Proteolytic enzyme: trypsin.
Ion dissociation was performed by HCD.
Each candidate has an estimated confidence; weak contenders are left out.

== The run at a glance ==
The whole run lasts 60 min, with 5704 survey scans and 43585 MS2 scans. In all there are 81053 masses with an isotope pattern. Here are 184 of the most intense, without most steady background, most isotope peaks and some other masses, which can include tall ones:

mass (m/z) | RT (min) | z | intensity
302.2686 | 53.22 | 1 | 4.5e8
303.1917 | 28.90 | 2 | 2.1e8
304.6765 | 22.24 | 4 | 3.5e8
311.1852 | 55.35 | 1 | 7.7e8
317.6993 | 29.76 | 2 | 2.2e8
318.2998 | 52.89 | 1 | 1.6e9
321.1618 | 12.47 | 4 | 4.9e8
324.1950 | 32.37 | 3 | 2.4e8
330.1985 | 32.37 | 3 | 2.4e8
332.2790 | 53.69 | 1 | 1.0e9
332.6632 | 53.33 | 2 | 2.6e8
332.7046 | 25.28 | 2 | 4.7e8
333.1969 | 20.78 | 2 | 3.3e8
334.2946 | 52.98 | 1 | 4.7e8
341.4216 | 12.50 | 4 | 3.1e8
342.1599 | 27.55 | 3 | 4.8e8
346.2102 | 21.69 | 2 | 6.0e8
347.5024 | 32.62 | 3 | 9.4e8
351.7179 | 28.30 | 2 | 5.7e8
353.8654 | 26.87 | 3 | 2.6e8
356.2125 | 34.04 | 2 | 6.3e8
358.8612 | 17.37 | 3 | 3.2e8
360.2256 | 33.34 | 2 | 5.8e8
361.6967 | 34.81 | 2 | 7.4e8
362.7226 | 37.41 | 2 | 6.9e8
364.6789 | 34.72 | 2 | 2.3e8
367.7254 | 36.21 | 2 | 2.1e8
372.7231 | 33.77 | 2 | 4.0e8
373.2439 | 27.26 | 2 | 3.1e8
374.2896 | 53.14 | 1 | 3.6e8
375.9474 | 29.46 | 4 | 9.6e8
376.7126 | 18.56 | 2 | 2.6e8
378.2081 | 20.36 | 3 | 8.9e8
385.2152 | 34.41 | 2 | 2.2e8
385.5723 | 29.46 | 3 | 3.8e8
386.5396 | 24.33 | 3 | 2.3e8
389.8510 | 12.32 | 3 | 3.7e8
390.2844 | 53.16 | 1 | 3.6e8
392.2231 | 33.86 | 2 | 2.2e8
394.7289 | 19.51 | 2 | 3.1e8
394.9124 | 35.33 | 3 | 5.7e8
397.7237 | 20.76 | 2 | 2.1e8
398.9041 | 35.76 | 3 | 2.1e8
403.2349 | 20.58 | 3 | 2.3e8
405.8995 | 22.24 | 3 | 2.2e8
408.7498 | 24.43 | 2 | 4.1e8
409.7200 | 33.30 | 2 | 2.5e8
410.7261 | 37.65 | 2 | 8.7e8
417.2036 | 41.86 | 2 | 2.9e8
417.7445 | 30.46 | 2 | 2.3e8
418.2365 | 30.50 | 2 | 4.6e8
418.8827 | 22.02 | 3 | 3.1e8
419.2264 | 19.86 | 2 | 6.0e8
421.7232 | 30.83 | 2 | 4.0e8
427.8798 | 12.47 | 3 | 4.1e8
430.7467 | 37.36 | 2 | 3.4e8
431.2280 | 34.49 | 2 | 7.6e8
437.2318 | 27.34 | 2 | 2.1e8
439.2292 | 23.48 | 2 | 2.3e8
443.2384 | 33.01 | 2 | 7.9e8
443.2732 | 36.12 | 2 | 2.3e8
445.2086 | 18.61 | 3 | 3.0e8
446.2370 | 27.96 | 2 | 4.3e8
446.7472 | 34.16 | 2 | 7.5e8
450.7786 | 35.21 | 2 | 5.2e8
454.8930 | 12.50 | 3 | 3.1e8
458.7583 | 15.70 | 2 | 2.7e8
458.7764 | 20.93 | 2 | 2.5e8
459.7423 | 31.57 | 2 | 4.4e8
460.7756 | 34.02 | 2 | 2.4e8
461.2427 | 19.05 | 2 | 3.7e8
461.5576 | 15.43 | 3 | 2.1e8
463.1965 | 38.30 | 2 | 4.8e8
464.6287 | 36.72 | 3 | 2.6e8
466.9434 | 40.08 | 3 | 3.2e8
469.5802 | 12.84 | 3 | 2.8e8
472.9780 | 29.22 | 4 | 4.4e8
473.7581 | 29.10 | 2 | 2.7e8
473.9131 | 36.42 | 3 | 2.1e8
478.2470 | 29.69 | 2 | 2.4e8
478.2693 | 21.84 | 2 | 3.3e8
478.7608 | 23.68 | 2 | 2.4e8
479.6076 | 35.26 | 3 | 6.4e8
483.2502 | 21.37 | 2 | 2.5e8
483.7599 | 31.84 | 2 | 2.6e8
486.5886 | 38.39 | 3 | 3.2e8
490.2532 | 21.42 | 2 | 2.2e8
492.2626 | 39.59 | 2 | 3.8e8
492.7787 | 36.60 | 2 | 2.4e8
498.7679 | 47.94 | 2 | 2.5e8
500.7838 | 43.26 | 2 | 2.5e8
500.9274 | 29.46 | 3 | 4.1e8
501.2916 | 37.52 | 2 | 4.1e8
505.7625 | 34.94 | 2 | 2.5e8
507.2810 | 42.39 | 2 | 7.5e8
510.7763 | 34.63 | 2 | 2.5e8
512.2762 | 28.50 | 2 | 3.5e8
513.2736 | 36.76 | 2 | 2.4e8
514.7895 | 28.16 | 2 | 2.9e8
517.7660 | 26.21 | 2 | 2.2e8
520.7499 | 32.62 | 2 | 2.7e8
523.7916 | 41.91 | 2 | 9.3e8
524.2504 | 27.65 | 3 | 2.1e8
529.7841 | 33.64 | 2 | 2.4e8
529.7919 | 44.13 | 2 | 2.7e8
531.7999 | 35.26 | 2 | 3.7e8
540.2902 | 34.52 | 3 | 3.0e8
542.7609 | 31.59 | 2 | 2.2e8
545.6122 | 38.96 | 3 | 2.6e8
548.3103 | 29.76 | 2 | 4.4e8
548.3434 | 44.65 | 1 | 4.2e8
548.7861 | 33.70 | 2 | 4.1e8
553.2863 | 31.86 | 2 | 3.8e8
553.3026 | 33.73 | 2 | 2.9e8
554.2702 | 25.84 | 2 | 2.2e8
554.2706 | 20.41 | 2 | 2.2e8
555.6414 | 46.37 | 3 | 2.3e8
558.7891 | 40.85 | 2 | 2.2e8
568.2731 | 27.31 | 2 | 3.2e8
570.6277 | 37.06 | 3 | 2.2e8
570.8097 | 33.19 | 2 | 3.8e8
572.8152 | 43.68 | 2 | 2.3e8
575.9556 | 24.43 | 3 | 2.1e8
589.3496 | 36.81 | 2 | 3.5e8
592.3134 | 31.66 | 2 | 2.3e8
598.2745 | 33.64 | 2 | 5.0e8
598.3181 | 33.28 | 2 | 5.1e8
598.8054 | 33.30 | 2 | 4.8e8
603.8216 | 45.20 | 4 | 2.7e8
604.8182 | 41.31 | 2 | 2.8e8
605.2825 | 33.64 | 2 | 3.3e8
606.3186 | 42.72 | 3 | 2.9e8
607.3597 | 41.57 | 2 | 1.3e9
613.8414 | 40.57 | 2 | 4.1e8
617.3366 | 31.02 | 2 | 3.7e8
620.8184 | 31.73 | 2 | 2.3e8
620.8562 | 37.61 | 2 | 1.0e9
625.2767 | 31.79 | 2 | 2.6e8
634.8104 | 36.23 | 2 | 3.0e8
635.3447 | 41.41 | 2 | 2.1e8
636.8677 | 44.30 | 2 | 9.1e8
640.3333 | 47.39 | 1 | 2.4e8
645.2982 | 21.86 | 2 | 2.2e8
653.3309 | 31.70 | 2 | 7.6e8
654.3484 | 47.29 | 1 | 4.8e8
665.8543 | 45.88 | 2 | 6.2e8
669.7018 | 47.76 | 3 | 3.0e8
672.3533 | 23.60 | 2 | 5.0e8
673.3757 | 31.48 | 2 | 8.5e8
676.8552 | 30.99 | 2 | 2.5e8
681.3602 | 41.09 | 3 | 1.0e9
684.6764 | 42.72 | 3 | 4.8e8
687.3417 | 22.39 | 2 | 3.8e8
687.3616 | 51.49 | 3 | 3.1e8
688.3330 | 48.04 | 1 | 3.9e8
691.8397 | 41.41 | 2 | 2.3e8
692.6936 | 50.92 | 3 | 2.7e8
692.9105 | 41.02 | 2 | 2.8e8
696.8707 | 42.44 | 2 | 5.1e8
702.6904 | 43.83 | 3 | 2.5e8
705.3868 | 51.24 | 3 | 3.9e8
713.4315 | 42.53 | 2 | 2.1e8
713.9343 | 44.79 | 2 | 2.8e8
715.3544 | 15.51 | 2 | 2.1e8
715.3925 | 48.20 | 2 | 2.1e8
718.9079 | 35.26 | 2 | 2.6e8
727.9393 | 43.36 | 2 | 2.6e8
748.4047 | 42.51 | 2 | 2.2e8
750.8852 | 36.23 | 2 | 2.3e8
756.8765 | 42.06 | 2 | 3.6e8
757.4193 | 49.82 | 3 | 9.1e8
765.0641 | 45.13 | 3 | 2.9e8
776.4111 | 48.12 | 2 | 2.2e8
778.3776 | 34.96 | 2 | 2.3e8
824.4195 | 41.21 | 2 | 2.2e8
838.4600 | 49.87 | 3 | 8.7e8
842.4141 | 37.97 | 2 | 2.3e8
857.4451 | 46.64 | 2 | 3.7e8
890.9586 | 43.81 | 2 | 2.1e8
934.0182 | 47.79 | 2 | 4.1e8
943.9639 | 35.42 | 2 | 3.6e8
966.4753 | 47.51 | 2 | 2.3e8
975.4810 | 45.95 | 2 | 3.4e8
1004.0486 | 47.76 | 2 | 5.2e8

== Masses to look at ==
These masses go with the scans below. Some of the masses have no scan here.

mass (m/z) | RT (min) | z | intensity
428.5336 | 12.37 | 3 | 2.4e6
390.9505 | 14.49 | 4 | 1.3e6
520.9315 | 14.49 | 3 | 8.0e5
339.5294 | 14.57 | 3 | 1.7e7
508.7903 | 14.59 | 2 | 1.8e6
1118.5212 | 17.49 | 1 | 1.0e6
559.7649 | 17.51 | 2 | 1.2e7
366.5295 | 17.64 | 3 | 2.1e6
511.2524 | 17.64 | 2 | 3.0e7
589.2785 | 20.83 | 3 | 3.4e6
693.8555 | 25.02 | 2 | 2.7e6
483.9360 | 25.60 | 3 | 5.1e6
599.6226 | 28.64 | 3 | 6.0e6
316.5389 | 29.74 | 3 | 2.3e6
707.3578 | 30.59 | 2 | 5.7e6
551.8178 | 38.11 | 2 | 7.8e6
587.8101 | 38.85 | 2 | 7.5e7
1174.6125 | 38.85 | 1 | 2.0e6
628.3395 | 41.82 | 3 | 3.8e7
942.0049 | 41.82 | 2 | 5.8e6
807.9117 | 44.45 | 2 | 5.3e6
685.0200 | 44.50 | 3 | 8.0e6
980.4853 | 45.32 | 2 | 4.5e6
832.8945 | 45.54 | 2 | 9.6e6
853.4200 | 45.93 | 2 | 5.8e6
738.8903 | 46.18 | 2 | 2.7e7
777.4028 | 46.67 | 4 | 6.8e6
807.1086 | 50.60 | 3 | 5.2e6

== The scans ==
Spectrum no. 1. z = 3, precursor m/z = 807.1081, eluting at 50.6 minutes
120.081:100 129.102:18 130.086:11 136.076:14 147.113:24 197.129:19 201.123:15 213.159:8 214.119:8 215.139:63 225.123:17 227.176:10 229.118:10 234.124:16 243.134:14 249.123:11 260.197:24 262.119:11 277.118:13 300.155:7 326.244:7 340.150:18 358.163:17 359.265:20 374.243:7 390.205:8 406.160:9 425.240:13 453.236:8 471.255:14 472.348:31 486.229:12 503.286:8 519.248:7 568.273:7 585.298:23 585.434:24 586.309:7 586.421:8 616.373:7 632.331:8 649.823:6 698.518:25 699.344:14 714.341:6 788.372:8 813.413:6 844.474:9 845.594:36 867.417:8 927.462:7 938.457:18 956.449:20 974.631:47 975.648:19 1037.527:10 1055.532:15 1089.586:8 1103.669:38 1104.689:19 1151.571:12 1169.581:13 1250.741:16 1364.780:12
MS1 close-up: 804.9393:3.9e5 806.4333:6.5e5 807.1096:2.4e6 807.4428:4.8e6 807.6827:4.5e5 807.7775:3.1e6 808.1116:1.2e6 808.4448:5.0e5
Annotation:
- 147.113: y1 +K
- 260.197: y2 +I
- 359.265: y3 +V
- 472.348: y4 +L
- 585.434: y5 +I
- 698.518: y6 +L
- 845.594: y7 +F
- 974.631: y8 +E
- 1103.669: y9 +E
- 1250.741: y10 +F
- 1364.780: y11 +N
- 243.134: b2 +EL
- 358.163: b3 +D
- 1055.532: b10
- 1169.581: b11 +N
- 129.102: y1-H2O
- 130.086: y1-NH3
- 225.123: b2-H2O
- 340.150: b3-H2O
- 453.236: b4-H2O
- 867.417: b8-H2O
- 938.457: b9-H2O
- 1037.527: b10-H2O
- 1151.571: b11-H2O
- 649.823: b12-H2O^2
- 714.341: b13-H2O^2
- 215.139: a2
- 201.123: LD-CO internal
- 213.159: LV internal
- 214.119: VN internal
- 227.176: LI internal
- 229.118: LD internal
- 234.124: NF-CO internal
- 249.123: FE-CO internal
- 262.119: NF internal
- 277.118: FE internal
- 326.244: ILV internal
- 374.243: FLI internal
- 390.205: EFL internal
- 406.160: FEE internal
- 471.255: DINK internal
- 503.286: EFLI internal
- 519.248: EEFL internal
- 120.081: F immonium
Peptide: ELDINKDGAVNFEEFLILVIK, near certain

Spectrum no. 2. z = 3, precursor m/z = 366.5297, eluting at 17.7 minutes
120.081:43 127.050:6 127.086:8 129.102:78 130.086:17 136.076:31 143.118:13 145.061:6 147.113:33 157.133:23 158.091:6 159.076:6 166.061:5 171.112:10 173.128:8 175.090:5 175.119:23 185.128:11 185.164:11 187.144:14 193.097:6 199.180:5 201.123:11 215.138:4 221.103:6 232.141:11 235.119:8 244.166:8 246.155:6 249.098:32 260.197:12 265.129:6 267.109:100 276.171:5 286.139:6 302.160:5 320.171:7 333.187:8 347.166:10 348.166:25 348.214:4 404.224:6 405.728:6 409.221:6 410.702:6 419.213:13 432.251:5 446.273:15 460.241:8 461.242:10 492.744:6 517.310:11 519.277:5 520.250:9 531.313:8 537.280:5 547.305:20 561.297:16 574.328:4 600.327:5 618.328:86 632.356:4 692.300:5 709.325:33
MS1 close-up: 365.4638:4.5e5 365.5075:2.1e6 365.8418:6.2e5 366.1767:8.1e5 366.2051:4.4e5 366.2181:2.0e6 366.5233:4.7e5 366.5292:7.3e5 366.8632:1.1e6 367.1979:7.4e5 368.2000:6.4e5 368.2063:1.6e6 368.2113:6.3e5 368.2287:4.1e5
Annotation:
- 175.119: y1 +R
- 246.155: y2 +A
- 409.221: y3 +Y
- 537.280: y4 +Q
- 709.325: y6 +GD
- 419.213: y7^2 +K
- 492.744: y8^2 +F
- 446.273: b4
- 561.297: b5 +D
- 158.091: y1-NH3
- 520.250: y4-NH3
- 692.300: y6-NH3
- 410.702: y7-NH3^2
- 120.081: F immonium
- 136.076: Y immonium
Peptide: LFKGDQYAR, near certain

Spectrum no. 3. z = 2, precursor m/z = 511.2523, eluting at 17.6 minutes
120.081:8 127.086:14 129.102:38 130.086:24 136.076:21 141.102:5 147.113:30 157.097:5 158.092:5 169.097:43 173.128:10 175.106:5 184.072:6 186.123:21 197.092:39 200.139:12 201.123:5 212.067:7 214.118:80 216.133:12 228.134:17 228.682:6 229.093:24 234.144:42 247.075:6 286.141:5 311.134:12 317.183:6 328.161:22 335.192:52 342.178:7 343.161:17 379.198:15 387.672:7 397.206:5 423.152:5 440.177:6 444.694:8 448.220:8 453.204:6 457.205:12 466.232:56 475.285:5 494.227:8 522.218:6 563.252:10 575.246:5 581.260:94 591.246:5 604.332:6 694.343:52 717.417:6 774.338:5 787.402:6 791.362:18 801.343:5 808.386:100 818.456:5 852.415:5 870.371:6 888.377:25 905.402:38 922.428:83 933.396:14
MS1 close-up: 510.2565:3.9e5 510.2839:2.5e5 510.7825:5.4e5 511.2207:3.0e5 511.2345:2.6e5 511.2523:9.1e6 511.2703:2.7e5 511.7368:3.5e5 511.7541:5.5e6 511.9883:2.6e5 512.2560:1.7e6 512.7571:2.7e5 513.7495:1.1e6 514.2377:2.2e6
Annotation:
- 147.113: y1 +K
- 234.144: y2 +S
- 335.192: y3 +T
- 466.232: y4 +M
- 581.260: y5 +D
- 694.343: y6 +L
- 808.386: y7 +N
- 922.428: y8 +N
- 214.118: b2 +VN
- 328.161: b3 +N
- 129.102: y1-H2O
- 130.086: y1-NH3
- 216.133: y2-H2O
- 317.183: y3-H2O
- 448.220: y4-H2O
- 563.252: y5-H2O
- 791.362: y7-NH3
- 905.402: y8-NH3
- 453.204: y8-NH3^2
- 197.092: b2-NH3
- 311.134: b3-NH3
- 186.123: a2
- 200.139: NL-CO internal
- 228.134: NL internal
- 229.093: NN internal
- 247.075: DM internal
- 342.178: NNL internal
- 343.161: NLD internal
- 457.205: NNLD internal
Peptide: VNNLDMTSK, near certain

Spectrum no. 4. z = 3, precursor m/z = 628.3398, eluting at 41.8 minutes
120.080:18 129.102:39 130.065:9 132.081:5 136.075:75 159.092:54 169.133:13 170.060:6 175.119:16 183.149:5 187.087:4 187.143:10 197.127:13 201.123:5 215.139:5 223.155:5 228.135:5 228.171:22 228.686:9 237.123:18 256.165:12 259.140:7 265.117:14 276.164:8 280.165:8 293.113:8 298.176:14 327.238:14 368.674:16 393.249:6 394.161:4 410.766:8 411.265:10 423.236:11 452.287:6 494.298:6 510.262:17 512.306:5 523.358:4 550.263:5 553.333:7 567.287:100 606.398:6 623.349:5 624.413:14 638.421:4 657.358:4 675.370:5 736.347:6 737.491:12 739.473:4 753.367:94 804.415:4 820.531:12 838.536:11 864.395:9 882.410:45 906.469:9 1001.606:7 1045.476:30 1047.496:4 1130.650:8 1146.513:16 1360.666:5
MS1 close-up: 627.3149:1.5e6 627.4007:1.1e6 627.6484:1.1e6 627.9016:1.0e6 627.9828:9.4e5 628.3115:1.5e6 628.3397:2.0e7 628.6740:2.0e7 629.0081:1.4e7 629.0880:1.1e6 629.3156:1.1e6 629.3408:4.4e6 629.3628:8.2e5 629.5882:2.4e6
Annotation:
- 175.119: y1 +R
- 276.164: y2 +T
- 423.236: y3 +F
- 510.262: y4 +S
- 567.287: y5 +G
- 753.367: y6 +W
- 882.410: y7 +E
- 1045.476: y8 +Y
- 1146.513: y9 +T
- 1360.666: y11 +TI
- 228.171: b2 +VK
- 327.238: b3 +V
- 523.358: b5 +PV
- 624.413: b6 +T
- 737.491: b7 +I
- 838.536: b8 +T
- 1001.606: b9 +Y
- 1130.650: b10 +E
- 804.415: b14^2
- 259.140: y2-NH3
- 550.263: y5-NH3
- 736.347: y6-NH3
- 368.674: y6-NH3^2
- 864.395: y7-H2O
- 606.398: b6-H2O
- 820.531: b8-H2O
- 410.766: b8-H2O^2
- 411.265: b8-NH3^2
- 169.133: VP-CO internal
- 187.143: TI-CO internal
- 197.127: VP internal
- 201.123: VT internal
- 215.139: TI internal
- 237.123: TY-CO internal
- 265.117: TY internal
- 280.165: PVT-H2O internal
- 293.113: YE internal
- 298.176: PVT internal
- 394.161: TYE internal
- 512.306: PVTIT internal
- 675.370: PVTITY internal
- 120.080: F immonium
- 136.075: Y immonium
- 159.092: W immonium
Peptide: VKVPVTITYEWGSFTR, near certain

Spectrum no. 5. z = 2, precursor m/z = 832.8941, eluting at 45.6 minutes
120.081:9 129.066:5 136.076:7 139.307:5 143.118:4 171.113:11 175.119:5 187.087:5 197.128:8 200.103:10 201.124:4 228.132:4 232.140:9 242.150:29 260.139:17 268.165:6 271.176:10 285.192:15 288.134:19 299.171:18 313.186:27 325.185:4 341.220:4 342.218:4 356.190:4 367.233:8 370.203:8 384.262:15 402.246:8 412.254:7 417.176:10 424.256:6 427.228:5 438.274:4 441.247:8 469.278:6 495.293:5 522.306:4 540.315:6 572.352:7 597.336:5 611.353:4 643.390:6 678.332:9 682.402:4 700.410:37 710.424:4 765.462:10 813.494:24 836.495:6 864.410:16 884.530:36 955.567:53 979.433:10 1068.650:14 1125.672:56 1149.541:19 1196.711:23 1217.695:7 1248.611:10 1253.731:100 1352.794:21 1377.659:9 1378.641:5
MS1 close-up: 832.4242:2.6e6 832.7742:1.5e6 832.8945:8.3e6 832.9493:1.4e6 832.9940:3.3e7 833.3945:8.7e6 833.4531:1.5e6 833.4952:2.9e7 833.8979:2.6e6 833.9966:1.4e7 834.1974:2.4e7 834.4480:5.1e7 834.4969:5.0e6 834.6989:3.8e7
Annotation:
- 175.119: y1 +R
- 678.332: y6
- 864.410: y7 +W
- 979.433: y8 +D
- 1149.541: y10 +GL
- 1248.611: y11 +V
- 1377.659: y12 +E
- 288.134: b2 +TW
- 417.176: b3 +E
- 260.139: a2
- 120.081: F immonium
Peptide: TWEVGLDWGAFNNR, near certain

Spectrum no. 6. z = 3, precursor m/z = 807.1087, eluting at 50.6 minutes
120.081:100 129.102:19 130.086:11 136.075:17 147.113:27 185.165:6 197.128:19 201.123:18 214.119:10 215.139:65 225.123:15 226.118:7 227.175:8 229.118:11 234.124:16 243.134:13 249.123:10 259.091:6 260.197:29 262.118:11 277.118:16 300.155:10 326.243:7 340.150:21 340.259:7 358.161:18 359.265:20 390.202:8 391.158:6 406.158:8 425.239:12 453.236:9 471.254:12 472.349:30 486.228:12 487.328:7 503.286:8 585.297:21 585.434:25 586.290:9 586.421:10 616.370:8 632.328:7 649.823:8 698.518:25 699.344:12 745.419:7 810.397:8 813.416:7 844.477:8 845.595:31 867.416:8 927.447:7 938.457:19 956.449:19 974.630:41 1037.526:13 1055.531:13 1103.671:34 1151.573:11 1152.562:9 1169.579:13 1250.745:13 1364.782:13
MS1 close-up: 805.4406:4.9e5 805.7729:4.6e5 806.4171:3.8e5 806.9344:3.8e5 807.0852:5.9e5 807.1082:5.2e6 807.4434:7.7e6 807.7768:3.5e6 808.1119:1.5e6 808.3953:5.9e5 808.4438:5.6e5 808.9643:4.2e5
The same precursor as scan 1 and at about the same time. The peaks in common include that scan's y4, y5, y6, y7, y8, y9, y10 and y11.
Annotation:
- 147.113: y1 +K
- 260.197: y2 +I
- 359.265: y3 +V
- 472.349: y4 +L
- 585.434: y5 +I
- 698.518: y6 +L
- 845.595: y7 +F
- 974.630: y8 +E
- 1103.671: y9 +E
- 1250.745: y10 +F
- 1364.782: y11 +N
- 243.134: b2 +EL
- 358.161: b3 +D
- 1055.531: b10
- 1169.579: b11 +N
- 129.102: y1-H2O
- 130.086: y1-NH3
- 225.123: b2-H2O
- 340.150: b3-H2O
- 453.236: b4-H2O
- 810.397: b7-H2O
- 867.416: b8-H2O
- 938.457: b9-H2O
- 1037.526: b10-H2O
- 1151.573: b11-H2O
- 1152.562: b11-NH3
- 649.823: b12-H2O^2
- 215.139: a2
- 201.123: LD-CO internal
- 214.119: VN internal
- 227.175: LI internal
- 229.118: LD internal
- 234.124: NF-CO internal
- 249.123: FE-CO internal
- 259.091: EE internal
- 262.118: NF internal
- 277.118: FE internal
- 326.243: ILV internal
- 340.259: LIL internal
- 390.202: EFL internal
- 406.158: FEE internal
- 471.254: DINK internal
- 487.328: FLIL internal
- 503.286: EFLI internal
- 120.081: F immonium
Peptide: ELDINKDGAVNFEEFLILVIK, near certain

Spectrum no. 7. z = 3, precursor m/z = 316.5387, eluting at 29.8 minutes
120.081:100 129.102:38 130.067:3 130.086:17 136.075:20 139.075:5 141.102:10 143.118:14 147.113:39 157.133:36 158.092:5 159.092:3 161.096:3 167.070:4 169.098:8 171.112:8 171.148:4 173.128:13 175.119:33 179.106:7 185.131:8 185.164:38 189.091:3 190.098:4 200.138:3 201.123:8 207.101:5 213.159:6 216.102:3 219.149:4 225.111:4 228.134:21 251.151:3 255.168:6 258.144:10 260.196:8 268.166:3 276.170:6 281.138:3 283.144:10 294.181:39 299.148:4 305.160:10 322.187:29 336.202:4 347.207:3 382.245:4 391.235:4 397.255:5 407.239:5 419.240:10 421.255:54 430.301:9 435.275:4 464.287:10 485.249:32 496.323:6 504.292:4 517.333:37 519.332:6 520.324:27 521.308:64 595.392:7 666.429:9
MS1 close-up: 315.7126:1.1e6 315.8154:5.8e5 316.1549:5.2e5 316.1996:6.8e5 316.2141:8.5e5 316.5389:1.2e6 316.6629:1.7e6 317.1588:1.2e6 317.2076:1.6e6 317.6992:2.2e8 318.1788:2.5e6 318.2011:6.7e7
Annotation:
- 147.113: y1 +K
- 260.196: y2 +I
- 397.255: y3 +H
- 496.323: y4 +V
- 595.392: y5 +V
- 666.429: y6 +A
- 382.245: y7^2 +P
- 185.131: b2 +AL
- 129.102: y1-H2O
- 130.086: y1-NH3
- 157.133: a2
Peptide: ALPAVVHIK, near certain

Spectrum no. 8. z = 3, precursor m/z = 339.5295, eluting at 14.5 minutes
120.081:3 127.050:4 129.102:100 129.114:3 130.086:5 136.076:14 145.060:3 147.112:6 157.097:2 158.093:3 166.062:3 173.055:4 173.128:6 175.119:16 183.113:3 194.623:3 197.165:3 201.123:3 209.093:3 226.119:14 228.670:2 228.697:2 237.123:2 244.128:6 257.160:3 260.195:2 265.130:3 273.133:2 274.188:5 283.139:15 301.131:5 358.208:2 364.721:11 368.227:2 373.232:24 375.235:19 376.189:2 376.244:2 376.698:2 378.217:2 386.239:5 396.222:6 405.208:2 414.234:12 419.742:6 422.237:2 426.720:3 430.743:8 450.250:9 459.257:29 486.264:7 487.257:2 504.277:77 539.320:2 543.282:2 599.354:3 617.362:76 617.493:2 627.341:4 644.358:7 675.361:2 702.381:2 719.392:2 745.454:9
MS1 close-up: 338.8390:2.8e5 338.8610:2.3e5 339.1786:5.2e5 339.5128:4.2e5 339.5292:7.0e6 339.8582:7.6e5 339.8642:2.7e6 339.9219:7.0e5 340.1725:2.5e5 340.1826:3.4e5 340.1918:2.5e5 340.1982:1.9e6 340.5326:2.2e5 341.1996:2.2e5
Annotation:
- 175.119: y1 +R
- 274.188: y2 +V
- 375.235: y3 +T
- 504.277: y4 +E
- 617.362: y5 +I
- 745.454: y6 +K
- 373.232: y6^2
- 430.743: y7^2 +D
- 459.257: y8^2 +G
- 157.097: b2 +VG
- 158.093: y1-NH3
- 257.160: y2-NH3
- 358.208: y3-NH3
- 486.264: y4-H2O
- 487.257: y4-NH3
- 599.354: y5-H2O
- 364.721: y6-NH3^2
- 422.237: y7-NH3^2
- 450.250: y8-H2O^2
- 129.102: a2
- 244.128: a3
- 145.060: GD-CO internal
- 173.055: GD internal
- 173.128: TV-CO internal
- 183.113: TV-H2O internal
- 201.123: TV internal
- 414.234: GDKI internal
- 129.114: R immonium
Peptide: VGDKIETVR, near certain

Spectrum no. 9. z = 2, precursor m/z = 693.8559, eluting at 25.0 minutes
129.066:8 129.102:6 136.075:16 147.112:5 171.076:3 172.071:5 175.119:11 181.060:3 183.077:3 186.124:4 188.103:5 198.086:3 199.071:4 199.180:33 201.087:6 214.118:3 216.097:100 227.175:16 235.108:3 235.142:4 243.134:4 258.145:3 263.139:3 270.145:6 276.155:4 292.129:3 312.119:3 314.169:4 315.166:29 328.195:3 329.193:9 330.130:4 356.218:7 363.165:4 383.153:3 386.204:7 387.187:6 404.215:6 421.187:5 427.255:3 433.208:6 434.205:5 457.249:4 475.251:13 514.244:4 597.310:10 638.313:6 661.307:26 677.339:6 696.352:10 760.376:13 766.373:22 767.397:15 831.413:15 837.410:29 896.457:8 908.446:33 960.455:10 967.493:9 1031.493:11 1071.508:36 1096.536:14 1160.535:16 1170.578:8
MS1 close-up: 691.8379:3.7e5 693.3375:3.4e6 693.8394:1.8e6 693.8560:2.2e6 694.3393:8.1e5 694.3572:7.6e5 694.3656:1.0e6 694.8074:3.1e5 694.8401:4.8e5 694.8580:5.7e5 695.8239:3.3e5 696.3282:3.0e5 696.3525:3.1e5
Annotation:
- 175.119: y1 +R
- 329.193: y3 +PG
- 457.249: y4 +Q
- 661.307: y6 +GM[Oxidation]
- 760.376: y7 +V
- 831.413: y8 +A
- 960.455: y9 +E
- 1031.493: y10 +A
- 1160.535: y11 +E
- 227.175: b2 +LI
- 356.218: b3 +E
- 427.255: b4 +A
- 597.310: y6-CH4SO
- 896.457: y9-CH4SO
- 967.493: y10-CH4SO
- 1096.536: y11-CH4SO
- 199.180: a2
- 312.119: EAE-H2O internal
- 314.169: IEA internal
- 330.130: EAE internal
Peptide: LIEAEAVGM[Oxidation]QPGR, near certain

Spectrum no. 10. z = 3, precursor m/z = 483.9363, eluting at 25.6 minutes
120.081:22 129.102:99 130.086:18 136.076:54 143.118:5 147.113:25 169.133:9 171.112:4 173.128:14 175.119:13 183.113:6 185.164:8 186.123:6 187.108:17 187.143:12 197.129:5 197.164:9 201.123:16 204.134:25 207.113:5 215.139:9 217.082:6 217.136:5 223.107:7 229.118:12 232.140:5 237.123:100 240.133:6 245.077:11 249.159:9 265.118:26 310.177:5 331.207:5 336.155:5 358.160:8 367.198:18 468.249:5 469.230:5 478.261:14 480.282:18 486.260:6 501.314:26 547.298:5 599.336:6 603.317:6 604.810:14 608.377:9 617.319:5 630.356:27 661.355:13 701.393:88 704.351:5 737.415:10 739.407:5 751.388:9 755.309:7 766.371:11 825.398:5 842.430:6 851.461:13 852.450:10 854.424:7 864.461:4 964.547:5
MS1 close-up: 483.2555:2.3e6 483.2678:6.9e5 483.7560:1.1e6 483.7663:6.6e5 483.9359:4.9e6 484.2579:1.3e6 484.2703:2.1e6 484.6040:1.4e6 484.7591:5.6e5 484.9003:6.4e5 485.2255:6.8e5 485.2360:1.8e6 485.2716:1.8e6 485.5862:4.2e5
Annotation:
- 147.113: y1 +K
- 204.134: y2 +G
- 367.198: y3 +Y
- 480.282: y4 +L
- 608.377: y5 +K
- 737.415: y6 +E
- 851.461: y7 +N
- 964.547: y8 +L
- 547.298: y9^2 +E
- 604.810: y10^2 +D
- 661.355: y11^2 +L
- 486.260: b4
- 599.336: b5 +L
- 842.430: b7 +NE
- 129.102: y1-H2O
- 130.086: y1-NH3
- 186.123: y2-H2O
- 187.108: y2-NH3
- 468.249: b4-H2O
- 469.230: b4-NH3
- 825.398: b7-NH3
- 478.261: p-NH3^3
- 358.160: LDE internal
- 136.076: Y immonium
Peptide: KLDELNEKLYGK, near certain

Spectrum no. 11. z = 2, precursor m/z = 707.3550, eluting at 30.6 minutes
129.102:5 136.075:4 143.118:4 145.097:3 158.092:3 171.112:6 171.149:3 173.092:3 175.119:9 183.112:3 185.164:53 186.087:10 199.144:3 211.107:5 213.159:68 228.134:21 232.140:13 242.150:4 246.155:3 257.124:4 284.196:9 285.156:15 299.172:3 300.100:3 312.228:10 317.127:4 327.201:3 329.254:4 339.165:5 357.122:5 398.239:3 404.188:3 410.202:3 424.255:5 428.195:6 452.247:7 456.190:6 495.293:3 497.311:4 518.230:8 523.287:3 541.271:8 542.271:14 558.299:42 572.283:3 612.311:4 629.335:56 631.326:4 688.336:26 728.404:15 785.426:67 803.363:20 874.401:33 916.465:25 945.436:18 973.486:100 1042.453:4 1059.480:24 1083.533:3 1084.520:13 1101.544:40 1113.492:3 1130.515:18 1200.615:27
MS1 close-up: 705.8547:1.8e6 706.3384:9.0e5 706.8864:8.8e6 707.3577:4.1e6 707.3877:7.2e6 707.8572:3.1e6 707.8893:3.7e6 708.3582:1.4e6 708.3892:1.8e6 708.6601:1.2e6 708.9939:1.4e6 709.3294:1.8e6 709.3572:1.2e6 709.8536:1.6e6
Annotation:
- 175.119: y1 +R
- 232.140: y2 +G
- 404.188: y4 +GD
- 518.230: y5 +N
- 688.336: y7 +GI
- 803.363: y8 +D
- 874.401: y9 +A
- 945.436: y10 +A
- 1059.480: y11 +N
- 1130.515: y12 +A
- 171.112: b2 +LG
- 284.196: b3 +I
- 158.092: y1-NH3
- 1042.453: y11-NH3
- 1113.492: y12-NH3
- 452.247: b5-NH3
- 523.287: b6-NH3
- 143.118: a2
- 242.150: GIA internal
- 257.124: ANA internal
- 285.156: GIN internal
- 299.172: IAN internal
Peptide: LGIANAADGINGDGR, near certain

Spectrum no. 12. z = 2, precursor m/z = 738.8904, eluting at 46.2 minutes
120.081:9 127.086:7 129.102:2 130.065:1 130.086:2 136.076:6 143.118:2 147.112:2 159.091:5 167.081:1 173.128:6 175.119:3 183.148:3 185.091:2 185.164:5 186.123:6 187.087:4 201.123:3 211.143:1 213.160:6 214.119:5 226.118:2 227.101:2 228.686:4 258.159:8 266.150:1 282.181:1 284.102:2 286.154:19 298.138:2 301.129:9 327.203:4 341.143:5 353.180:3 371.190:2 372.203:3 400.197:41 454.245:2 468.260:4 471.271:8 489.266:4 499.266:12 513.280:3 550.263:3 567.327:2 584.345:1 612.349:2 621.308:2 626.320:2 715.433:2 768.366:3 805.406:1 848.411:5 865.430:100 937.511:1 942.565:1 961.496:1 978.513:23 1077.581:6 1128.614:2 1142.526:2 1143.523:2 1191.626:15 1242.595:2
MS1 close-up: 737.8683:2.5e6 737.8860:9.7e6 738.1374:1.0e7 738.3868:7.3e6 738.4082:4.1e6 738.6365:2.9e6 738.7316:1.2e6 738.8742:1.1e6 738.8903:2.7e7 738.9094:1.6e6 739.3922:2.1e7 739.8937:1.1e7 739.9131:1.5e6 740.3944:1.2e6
Annotation:
- 175.119: y1 +R
- 621.308: y7
- 865.430: y9 +PF
- 978.513: y10 +I
- 1077.581: y11 +V
- 1191.626: y12 +N
- 286.154: b2 +VW
- 400.197: b3 +N
- 499.266: b4 +V
- 612.349: b5 +I
- 848.411: y9-NH3
- 961.496: y10-NH3
- 258.159: a2
- 372.203: a3
- 471.271: a4
- 183.148: IP-CO internal
- 185.164: VI-CO internal
- 186.123: NV-CO internal
- 211.143: IP internal
- 213.160: VI internal
- 214.119: NV internal
- 301.129: WN internal
- 327.203: NVI internal
- 513.280: WNVI internal
- 120.081: F immonium
- 159.091: W immonium
Peptide: VWNVIPFAGGGFGR, near certain

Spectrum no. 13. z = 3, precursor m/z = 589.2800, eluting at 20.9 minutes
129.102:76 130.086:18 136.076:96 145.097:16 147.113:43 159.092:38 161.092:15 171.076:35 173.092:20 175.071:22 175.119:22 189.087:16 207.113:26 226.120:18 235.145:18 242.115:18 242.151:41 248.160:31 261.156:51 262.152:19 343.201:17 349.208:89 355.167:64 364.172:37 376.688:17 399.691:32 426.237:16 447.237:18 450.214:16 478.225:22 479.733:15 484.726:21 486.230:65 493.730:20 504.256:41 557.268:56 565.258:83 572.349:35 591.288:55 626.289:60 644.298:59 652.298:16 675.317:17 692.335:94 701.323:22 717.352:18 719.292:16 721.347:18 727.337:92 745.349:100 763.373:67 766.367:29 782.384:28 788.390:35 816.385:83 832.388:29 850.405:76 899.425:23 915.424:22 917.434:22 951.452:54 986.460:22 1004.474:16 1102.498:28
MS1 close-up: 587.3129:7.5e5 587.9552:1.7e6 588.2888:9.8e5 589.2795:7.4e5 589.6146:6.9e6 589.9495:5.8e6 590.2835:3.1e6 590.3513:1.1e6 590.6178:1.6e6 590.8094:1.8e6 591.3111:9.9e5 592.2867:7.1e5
Annotation:
- 175.119: y1 +R
- 262.152: y2 +S
- 478.225: y4 +SE
- 565.258: y5 +S
- 721.347: y7 +GV
- 675.317: y12^2
- 782.384: y14^2 +TI
- 1102.498: b10
- 175.071: a2
Peptide: DSTIRVEEN[Deamidated]GVSSESR, very likely

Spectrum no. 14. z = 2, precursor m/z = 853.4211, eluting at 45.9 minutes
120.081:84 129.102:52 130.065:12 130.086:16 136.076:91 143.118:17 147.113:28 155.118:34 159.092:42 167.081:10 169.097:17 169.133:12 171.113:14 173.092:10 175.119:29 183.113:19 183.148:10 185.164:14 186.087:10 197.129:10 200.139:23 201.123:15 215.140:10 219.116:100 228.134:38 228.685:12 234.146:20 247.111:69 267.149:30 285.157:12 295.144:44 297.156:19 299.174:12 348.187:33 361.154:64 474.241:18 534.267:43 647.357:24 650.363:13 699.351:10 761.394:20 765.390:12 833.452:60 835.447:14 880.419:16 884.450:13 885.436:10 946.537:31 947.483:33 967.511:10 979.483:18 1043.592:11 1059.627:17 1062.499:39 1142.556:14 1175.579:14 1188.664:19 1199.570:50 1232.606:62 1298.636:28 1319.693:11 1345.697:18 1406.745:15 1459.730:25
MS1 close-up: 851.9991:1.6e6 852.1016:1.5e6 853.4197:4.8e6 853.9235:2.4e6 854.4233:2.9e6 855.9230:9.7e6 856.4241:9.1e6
Annotation:
- 147.113: y1 +K
- 234.146: y2 +S
- 348.187: y3 +N
- 534.267: y4 +W
- 647.357: y5 +L
- 761.394: y6 +N
- 1062.499: y8 +DW
- 1175.579: y9 +I
- 1232.606: y10 +G
- 1345.697: y11 +L
- 1459.730: y12 +N
- 247.111: b2 +M[Oxidation]V
- 361.154: b3 +N
- 474.241: b4 +L
- 129.102: y1-H2O
- 130.086: y1-NH3
- 183.113: b2-CH4SO
- 297.156: b3-CH4SO
- 219.116: a2
- 285.157: NLG internal
- 159.092: W immonium
Peptide: M[Oxidation]VNLGIDWNLWNSK, near certain

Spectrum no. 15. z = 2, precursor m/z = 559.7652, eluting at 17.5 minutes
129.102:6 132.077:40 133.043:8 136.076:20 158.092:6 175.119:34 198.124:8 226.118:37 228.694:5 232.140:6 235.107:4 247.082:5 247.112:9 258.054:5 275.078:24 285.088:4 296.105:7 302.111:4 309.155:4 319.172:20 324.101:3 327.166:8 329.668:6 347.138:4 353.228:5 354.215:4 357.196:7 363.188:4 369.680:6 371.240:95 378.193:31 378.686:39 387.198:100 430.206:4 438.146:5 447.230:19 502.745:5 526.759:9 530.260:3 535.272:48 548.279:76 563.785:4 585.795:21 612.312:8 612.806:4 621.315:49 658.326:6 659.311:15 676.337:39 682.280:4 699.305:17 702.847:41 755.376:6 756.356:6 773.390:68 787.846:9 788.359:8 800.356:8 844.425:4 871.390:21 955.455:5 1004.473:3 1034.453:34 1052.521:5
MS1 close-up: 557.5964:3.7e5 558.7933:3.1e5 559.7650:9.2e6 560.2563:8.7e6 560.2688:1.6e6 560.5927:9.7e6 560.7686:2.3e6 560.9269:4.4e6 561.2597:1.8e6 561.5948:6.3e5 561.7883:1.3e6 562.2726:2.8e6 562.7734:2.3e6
Annotation:
- 175.119: y1 +R
- 232.140: y2 +G
- 319.172: y3 +S
- 447.230: y4 +Q
- 548.279: y5 +T
- 676.337: y6 +Q
- 773.390: y7 +P
- 387.198: y7^2
- 844.425: y8 +A
- 800.356: b7
- 158.092: y1-NH3
- 430.206: y4-NH3
- 658.326: y6-H2O
- 659.311: y6-NH3
- 329.668: y6-H2O^2
- 755.376: y7-H2O
- 756.356: y7-NH3
- 378.193: y7-H2O^2
- 378.686: y7-NH3^2
- 198.124: PQ-CO internal
- 226.118: PQ internal
- 235.107: YA internal
- 309.155: PQT-H2O internal
- 327.166: PQT internal
- 136.076: Y immonium
Peptide: [Gln->pyro-Glu]-QYAPQTQSGR, near certain

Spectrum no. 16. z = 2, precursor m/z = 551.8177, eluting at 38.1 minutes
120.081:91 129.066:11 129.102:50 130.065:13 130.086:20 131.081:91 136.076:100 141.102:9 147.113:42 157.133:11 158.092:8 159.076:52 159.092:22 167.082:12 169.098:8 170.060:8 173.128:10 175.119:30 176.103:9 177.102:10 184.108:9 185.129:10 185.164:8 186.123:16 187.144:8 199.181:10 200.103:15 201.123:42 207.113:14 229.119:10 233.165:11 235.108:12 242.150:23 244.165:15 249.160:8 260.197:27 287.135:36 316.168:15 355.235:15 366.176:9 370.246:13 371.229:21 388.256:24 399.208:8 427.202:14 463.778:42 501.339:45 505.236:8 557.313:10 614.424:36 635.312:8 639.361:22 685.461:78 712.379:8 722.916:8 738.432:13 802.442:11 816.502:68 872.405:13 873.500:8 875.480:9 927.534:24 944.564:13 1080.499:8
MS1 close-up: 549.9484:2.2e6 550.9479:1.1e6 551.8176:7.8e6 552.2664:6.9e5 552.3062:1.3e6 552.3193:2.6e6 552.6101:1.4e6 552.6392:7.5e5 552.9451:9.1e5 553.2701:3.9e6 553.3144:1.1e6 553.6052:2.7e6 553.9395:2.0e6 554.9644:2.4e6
Annotation:
- 147.113: y1 +K
- 260.197: y2 +L
- 388.256: y3 +Q
- 501.339: y4 +L
- 614.424: y5 +L
- 685.461: y6 +A
- 816.502: y7 +M
- 944.564: y8 +Q
- 159.076: b2 +SA
- 287.135: b3 +Q
- 129.102: y1-H2O
- 130.086: y1-NH3
- 370.246: y3-H2O
- 371.229: y3-NH3
- 927.534: y8-NH3
- 131.081: a2
- 157.133: AL-CO internal
- 185.129: AL internal
- 200.103: AQ internal
- 242.150: LQ internal
- 316.168: MAL internal
- 355.235: LLQ internal
Peptide: SAQMALLQLK, near certain

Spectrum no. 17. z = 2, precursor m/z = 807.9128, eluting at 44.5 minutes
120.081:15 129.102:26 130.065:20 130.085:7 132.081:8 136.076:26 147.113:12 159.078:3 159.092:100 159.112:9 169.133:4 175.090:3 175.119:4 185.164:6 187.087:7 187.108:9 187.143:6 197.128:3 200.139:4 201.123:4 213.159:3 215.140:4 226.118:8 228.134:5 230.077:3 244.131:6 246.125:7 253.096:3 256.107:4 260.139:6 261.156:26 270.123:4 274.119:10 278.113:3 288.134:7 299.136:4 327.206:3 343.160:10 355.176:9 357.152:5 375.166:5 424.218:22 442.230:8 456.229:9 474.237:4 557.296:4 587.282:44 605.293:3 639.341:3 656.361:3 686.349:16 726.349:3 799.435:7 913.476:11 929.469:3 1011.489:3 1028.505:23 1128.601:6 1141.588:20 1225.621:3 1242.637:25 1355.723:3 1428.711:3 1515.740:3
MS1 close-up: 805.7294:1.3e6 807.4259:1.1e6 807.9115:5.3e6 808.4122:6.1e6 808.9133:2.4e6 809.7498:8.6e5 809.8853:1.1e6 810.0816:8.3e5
Annotation:
- 147.113: y1 +K
- 261.156: y2 +N
- 424.218: y3 +Y
- 587.282: y4 +Y
- 686.349: y5 +V
- 799.435: y6 +L
- 913.476: y7 +N
- 1028.505: y8 +D
- 1141.588: y9 +L
- 1242.637: y10 +T
- 1428.711: y11 +W
- 1515.740: y12 +S
- 187.108: b2 +VS
- 474.237: b4 +WT
- 929.469: b8
- 129.102: y1-H2O
- 130.085: y1-NH3
- 244.131: y2-NH3
- 355.176: b3-H2O
- 159.112: a2
- 185.164: LV-CO internal
- 187.143: TL-CO internal
- 197.128: TL-H2O internal
- 200.139: NL-CO internal
- 213.159: LV internal
- 215.140: TL internal
- 228.134: NL internal
- 230.077: DN internal
- 246.125: SW-CO internal
- 256.107: SW-H2O internal
- 260.139: WT-CO internal
- 270.123: WT-H2O internal
- 274.119: SW internal
- 278.113: YN internal
- 288.134: WT internal
- 343.160: LDN internal
- 375.166: SWT internal
- 442.230: DNLV internal
- 136.076: Y immonium
- 159.092: W immonium
Peptide: VSWTLDNLVYYNK, near certain

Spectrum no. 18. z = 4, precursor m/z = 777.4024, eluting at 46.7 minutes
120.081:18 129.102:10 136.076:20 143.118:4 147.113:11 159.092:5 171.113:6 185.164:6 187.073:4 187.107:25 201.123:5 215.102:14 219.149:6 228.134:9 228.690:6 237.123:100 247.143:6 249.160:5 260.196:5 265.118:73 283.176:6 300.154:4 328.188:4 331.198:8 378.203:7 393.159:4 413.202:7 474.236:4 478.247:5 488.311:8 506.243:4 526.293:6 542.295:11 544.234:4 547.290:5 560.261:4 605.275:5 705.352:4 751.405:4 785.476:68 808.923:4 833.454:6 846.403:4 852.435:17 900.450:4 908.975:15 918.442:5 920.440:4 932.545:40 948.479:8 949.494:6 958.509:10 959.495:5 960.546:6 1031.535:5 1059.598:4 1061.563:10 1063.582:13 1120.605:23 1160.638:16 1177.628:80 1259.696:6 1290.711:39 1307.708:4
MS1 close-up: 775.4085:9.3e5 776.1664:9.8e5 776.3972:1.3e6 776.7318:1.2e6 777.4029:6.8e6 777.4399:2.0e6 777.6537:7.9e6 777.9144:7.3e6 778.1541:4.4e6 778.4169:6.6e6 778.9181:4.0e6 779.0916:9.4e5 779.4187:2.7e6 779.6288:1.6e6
Annotation:
- 147.113: y1 +K
- 331.198: y3 +PS
- 542.295: y5 +PN
- 705.352: y6 +Y
- 833.454: y7 +K
- 948.479: y8 +D
- 1061.563: y9 +I
- 1160.638: y10 +V
- 1259.696: y11 +V
- 751.405: y13^2 +NQ
- 808.923: y14^2 +D
- 852.435: y15^2 +S
- 908.975: y16^2 +L
- 958.509: y17^2 +V
- 215.102: b2 +DV
- 328.188: b3 +I
- 920.440: b9
- 129.102: y1-H2O
- 900.450: y16-NH3^2
- 949.494: y17-H2O^2
- 187.107: a2
- 300.154: IGE internal
- 136.076: Y immonium
Peptide: DVIGEVSYGASLVLSDNQVVIDKYPNPSK, near certain

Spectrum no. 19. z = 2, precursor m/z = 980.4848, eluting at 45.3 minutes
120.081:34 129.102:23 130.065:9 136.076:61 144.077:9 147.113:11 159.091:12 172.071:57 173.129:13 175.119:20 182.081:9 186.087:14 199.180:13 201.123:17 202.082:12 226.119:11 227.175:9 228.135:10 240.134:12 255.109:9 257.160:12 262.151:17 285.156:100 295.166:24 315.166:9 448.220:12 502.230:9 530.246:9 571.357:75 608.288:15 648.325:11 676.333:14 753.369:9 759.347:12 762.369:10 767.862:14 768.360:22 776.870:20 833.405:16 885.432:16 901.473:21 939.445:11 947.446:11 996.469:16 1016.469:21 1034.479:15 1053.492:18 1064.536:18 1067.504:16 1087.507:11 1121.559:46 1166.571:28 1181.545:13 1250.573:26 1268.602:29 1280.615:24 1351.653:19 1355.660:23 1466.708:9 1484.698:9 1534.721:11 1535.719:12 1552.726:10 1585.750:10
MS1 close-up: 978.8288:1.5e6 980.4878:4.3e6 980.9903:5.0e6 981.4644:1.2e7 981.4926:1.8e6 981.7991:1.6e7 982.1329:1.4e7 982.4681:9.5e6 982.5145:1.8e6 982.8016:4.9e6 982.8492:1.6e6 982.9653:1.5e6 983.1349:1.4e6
Annotation:
- 182.081: y1 +Y
- 295.166: y2 +L
- 172.071: b2 +NG
- 285.156: b3 +I
- 448.220: b4 +Y
- 753.369: b7 +APH
- 939.445: b8 +W
- 1053.492: b9 +N
- 1166.571: b10 +I
- 1280.615: b11 +N
- 1351.653: b12 +A
- 676.333: b12^2
- 1552.726: b14 +NS
- 776.870: b14^2
- 833.405: b15^2 +L
- 502.230: b5-NH3
- 1534.721: b14-H2O
- 1535.719: b14-NH3
- 767.862: b14-H2O^2
- 768.360: b14-NH3^2
- 144.077: a2
- 257.160: a3
- 173.129: SL-CO internal
- 186.087: NA internal
- 199.180: LL-CO internal
- 201.123: SL internal
- 202.082: NS internal
- 227.175: LL internal
- 228.135: NI internal
- 315.166: NSL internal
- 648.325: PHWNI internal
- 762.369: PHWNIN internal
- 136.076: Y immonium
- 159.091: W immonium
Peptide: NGIYAPHWNINANSLLY, near certain

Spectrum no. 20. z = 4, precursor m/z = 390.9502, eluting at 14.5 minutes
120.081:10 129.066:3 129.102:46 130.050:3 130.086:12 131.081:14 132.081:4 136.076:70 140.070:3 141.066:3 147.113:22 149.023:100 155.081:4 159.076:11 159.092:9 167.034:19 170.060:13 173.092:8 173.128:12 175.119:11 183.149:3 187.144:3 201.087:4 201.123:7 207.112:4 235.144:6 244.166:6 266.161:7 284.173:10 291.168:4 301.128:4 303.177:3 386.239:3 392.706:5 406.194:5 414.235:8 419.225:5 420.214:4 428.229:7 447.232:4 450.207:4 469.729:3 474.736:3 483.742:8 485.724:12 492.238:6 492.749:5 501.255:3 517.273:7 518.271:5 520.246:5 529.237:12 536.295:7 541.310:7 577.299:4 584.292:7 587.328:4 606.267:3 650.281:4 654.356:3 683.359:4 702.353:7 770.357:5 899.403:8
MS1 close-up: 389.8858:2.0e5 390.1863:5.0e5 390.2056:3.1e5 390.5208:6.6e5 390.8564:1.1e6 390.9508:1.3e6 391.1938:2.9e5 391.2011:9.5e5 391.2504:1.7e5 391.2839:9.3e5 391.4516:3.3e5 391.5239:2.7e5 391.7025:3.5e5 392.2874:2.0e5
Annotation:
- 147.113: y1 +K
- 284.173: y2 +H
- 447.232: y3 +Y
- 584.292: y4 +H
- 683.359: y5 +V
- 392.706: y6^2 +T
- 428.229: y7^2 +A
- 492.749: y8^2 +E
- 414.235: b4
- 577.299: b5 +Y
- 129.102: y1-H2O
- 130.086: y1-NH3
- 266.161: y2-H2O
- 419.225: y7-H2O^2
- 483.742: y8-H2O^2
- 386.239: a4
- 136.076: Y immonium
Peptide: KVGEYEATVHYHK, near certain

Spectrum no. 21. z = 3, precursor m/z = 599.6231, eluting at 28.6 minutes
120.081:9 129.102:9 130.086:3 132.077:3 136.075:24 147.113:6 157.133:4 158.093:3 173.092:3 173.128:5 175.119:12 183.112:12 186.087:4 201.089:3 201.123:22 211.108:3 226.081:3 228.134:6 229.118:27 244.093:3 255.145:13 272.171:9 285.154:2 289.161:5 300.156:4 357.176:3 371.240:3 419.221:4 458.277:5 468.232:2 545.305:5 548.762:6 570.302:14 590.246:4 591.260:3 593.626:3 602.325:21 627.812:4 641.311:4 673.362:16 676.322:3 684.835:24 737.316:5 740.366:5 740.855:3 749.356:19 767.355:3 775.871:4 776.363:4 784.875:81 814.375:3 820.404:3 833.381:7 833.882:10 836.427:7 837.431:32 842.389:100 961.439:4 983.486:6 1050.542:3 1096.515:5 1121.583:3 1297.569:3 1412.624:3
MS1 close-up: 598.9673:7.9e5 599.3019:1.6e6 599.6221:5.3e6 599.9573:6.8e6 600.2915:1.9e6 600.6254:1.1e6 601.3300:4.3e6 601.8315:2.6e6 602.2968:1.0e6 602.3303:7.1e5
Annotation:
- 175.119: y1 +R
- 272.171: y2 +P
- 371.240: y3 +V
- 458.277: y4 +S
- 545.305: y5 +S
- 602.325: y6 +G
- 673.362: y7 +A
- 836.427: y8 +Y
- 983.486: y9 +F
- 570.302: y10^2 +R
- 627.812: y11^2 +D
- 684.835: y12^2 +N
- 749.356: y13^2 +E
- 784.875: y14^2 +A
- 842.389: y15^2 +D
- 229.118: b2 +ID
- 300.156: b3 +A
- 814.375: b7
- 961.439: b8 +F
- 158.093: y1-NH3
- 255.145: y2-NH3
- 1121.583: y10-H2O
- 676.322: y12-NH3^2
- 775.871: y14-H2O^2
- 776.363: y14-NH3^2
- 833.381: y15-H2O^2
- 833.882: y15-NH3^2
- 211.108: b2-H2O
- 201.123: a2
- 593.626: p-H2O^3
- 173.092: AE-CO internal
- 201.089: AE internal
- 226.081: EN-H2O internal
- 244.093: EN internal
- 120.081: F immonium
- 136.075: Y immonium
Peptide: IDAENDRFYAGSSVPR, near certain

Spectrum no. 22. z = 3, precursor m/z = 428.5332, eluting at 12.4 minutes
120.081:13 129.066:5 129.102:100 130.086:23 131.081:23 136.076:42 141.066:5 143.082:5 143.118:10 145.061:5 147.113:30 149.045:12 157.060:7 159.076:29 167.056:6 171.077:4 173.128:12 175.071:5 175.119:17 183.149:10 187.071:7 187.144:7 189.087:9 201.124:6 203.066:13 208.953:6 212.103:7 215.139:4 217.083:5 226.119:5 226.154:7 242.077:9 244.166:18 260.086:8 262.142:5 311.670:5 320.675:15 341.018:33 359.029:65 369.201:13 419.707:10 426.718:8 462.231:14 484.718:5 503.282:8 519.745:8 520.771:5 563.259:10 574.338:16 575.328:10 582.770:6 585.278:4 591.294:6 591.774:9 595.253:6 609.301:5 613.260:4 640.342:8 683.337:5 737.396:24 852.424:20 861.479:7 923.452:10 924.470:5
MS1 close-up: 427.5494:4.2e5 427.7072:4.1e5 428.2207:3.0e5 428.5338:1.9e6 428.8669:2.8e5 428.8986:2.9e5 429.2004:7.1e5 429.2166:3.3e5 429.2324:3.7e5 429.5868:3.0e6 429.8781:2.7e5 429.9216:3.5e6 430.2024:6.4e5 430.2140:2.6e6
Annotation:
- 147.113: y1 +K
- 262.142: y2 +D
- 574.338: y5 +GRV
- 737.396: y6 +Y
- 369.201: y6^2
- 852.424: y7 +D
- 426.718: y7^2
- 923.452: y8 +A
- 462.231: y8^2
- 519.745: y9^2 +D
- 563.259: y10^2 +S
- 591.774: y11^2 +G
- 159.076: b2 +TG
- 129.102: y1-H2O
- 130.086: y1-NH3
- 582.770: y11-H2O^2
- 141.066: b2-H2O
- 131.081: a2
- 242.077: GSD-H2O internal
- 260.086: GSD internal
- 136.076: Y immonium
Peptide: TGSDADYGRVDK, near certain

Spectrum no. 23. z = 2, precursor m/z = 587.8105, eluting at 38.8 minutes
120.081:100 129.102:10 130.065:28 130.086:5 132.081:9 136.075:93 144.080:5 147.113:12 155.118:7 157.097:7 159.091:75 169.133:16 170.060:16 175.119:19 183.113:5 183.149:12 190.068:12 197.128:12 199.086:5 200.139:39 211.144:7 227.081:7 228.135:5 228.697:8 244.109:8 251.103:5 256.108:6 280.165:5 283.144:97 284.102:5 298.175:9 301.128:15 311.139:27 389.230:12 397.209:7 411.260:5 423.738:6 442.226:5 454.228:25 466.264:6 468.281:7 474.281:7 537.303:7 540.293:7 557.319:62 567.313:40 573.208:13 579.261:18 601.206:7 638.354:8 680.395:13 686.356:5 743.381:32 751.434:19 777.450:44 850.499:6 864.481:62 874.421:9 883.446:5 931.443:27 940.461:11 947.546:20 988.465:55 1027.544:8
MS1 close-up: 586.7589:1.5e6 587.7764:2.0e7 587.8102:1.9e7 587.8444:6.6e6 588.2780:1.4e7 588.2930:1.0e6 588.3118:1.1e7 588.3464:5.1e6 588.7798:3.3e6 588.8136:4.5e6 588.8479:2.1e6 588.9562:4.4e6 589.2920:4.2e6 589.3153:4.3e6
Annotation:
- 147.113: y1 +K
- 397.209: y3 +SY
- 454.228: y4 +G
- 567.313: y5 +L
- 680.395: y6 +I
- 777.450: y7 +P
- 389.230: y7^2
- 864.481: y8 +S
- 1027.544: y9 +Y
- 311.139: b2 +FY
- 129.102: y1-H2O
- 130.086: y1-NH3
- 423.738: y8-H2O^2
- 283.144: a2
- 183.149: PI-CO internal
- 211.144: PI internal
- 251.103: YS internal
- 280.165: SPI-H2O internal
- 298.175: SPI internal
- 411.260: SPIL internal
- 468.281: PILGS internal
- 120.081: F immonium
- 136.075: Y immonium
Peptide: FYSPILGSYK, near certain

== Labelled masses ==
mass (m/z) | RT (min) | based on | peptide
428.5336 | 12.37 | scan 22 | TGSDADYGRVDK
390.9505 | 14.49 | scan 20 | KVGEYEATVHYHK
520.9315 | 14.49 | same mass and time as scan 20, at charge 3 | KVGEYEATVHYHK
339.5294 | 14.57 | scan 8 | VGDKIETVR
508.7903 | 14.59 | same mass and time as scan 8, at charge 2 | VGDKIETVR
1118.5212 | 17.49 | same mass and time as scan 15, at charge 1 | [Gln->pyro-Glu]-QYAPQTQSGR
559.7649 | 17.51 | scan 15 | [Gln->pyro-Glu]-QYAPQTQSGR
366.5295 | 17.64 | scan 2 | LFKGDQYAR
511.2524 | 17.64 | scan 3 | VNNLDMTSK
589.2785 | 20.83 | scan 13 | DSTIRVEEN[Deamidated]GVSSESR
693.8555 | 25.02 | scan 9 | LIEAEAVGM[Oxidation]QPGR
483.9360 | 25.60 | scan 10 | KLDELNEKLYGK
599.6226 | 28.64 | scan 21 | IDAENDRFYAGSSVPR
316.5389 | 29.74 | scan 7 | ALPAVVHIK
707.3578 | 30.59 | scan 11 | LGIANAADGINGDGR
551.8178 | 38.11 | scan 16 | SAQMALLQLK
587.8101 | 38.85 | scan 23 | FYSPILGSYK
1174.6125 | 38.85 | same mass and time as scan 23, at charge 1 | FYSPILGSYK
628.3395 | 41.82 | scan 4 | VKVPVTITYEWGSFTR
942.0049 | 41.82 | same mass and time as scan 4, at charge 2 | VKVPVTITYEWGSFTR
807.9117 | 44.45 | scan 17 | VSWTLDNLVYYNK
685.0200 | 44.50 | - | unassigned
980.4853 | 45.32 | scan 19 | NGIYAPHWNINANSLLY
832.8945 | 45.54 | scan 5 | TWEVGLDWGAFNNR
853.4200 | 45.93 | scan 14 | M[Oxidation]VNLGIDWNLWNSK
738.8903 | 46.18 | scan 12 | VWNVIPFAGGGFGR
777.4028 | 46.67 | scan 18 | DVIGEVSYGASLVLSDNQVVIDKYPNPSK
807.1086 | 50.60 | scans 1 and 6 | ELDINKDGAVNFEEFLILVIK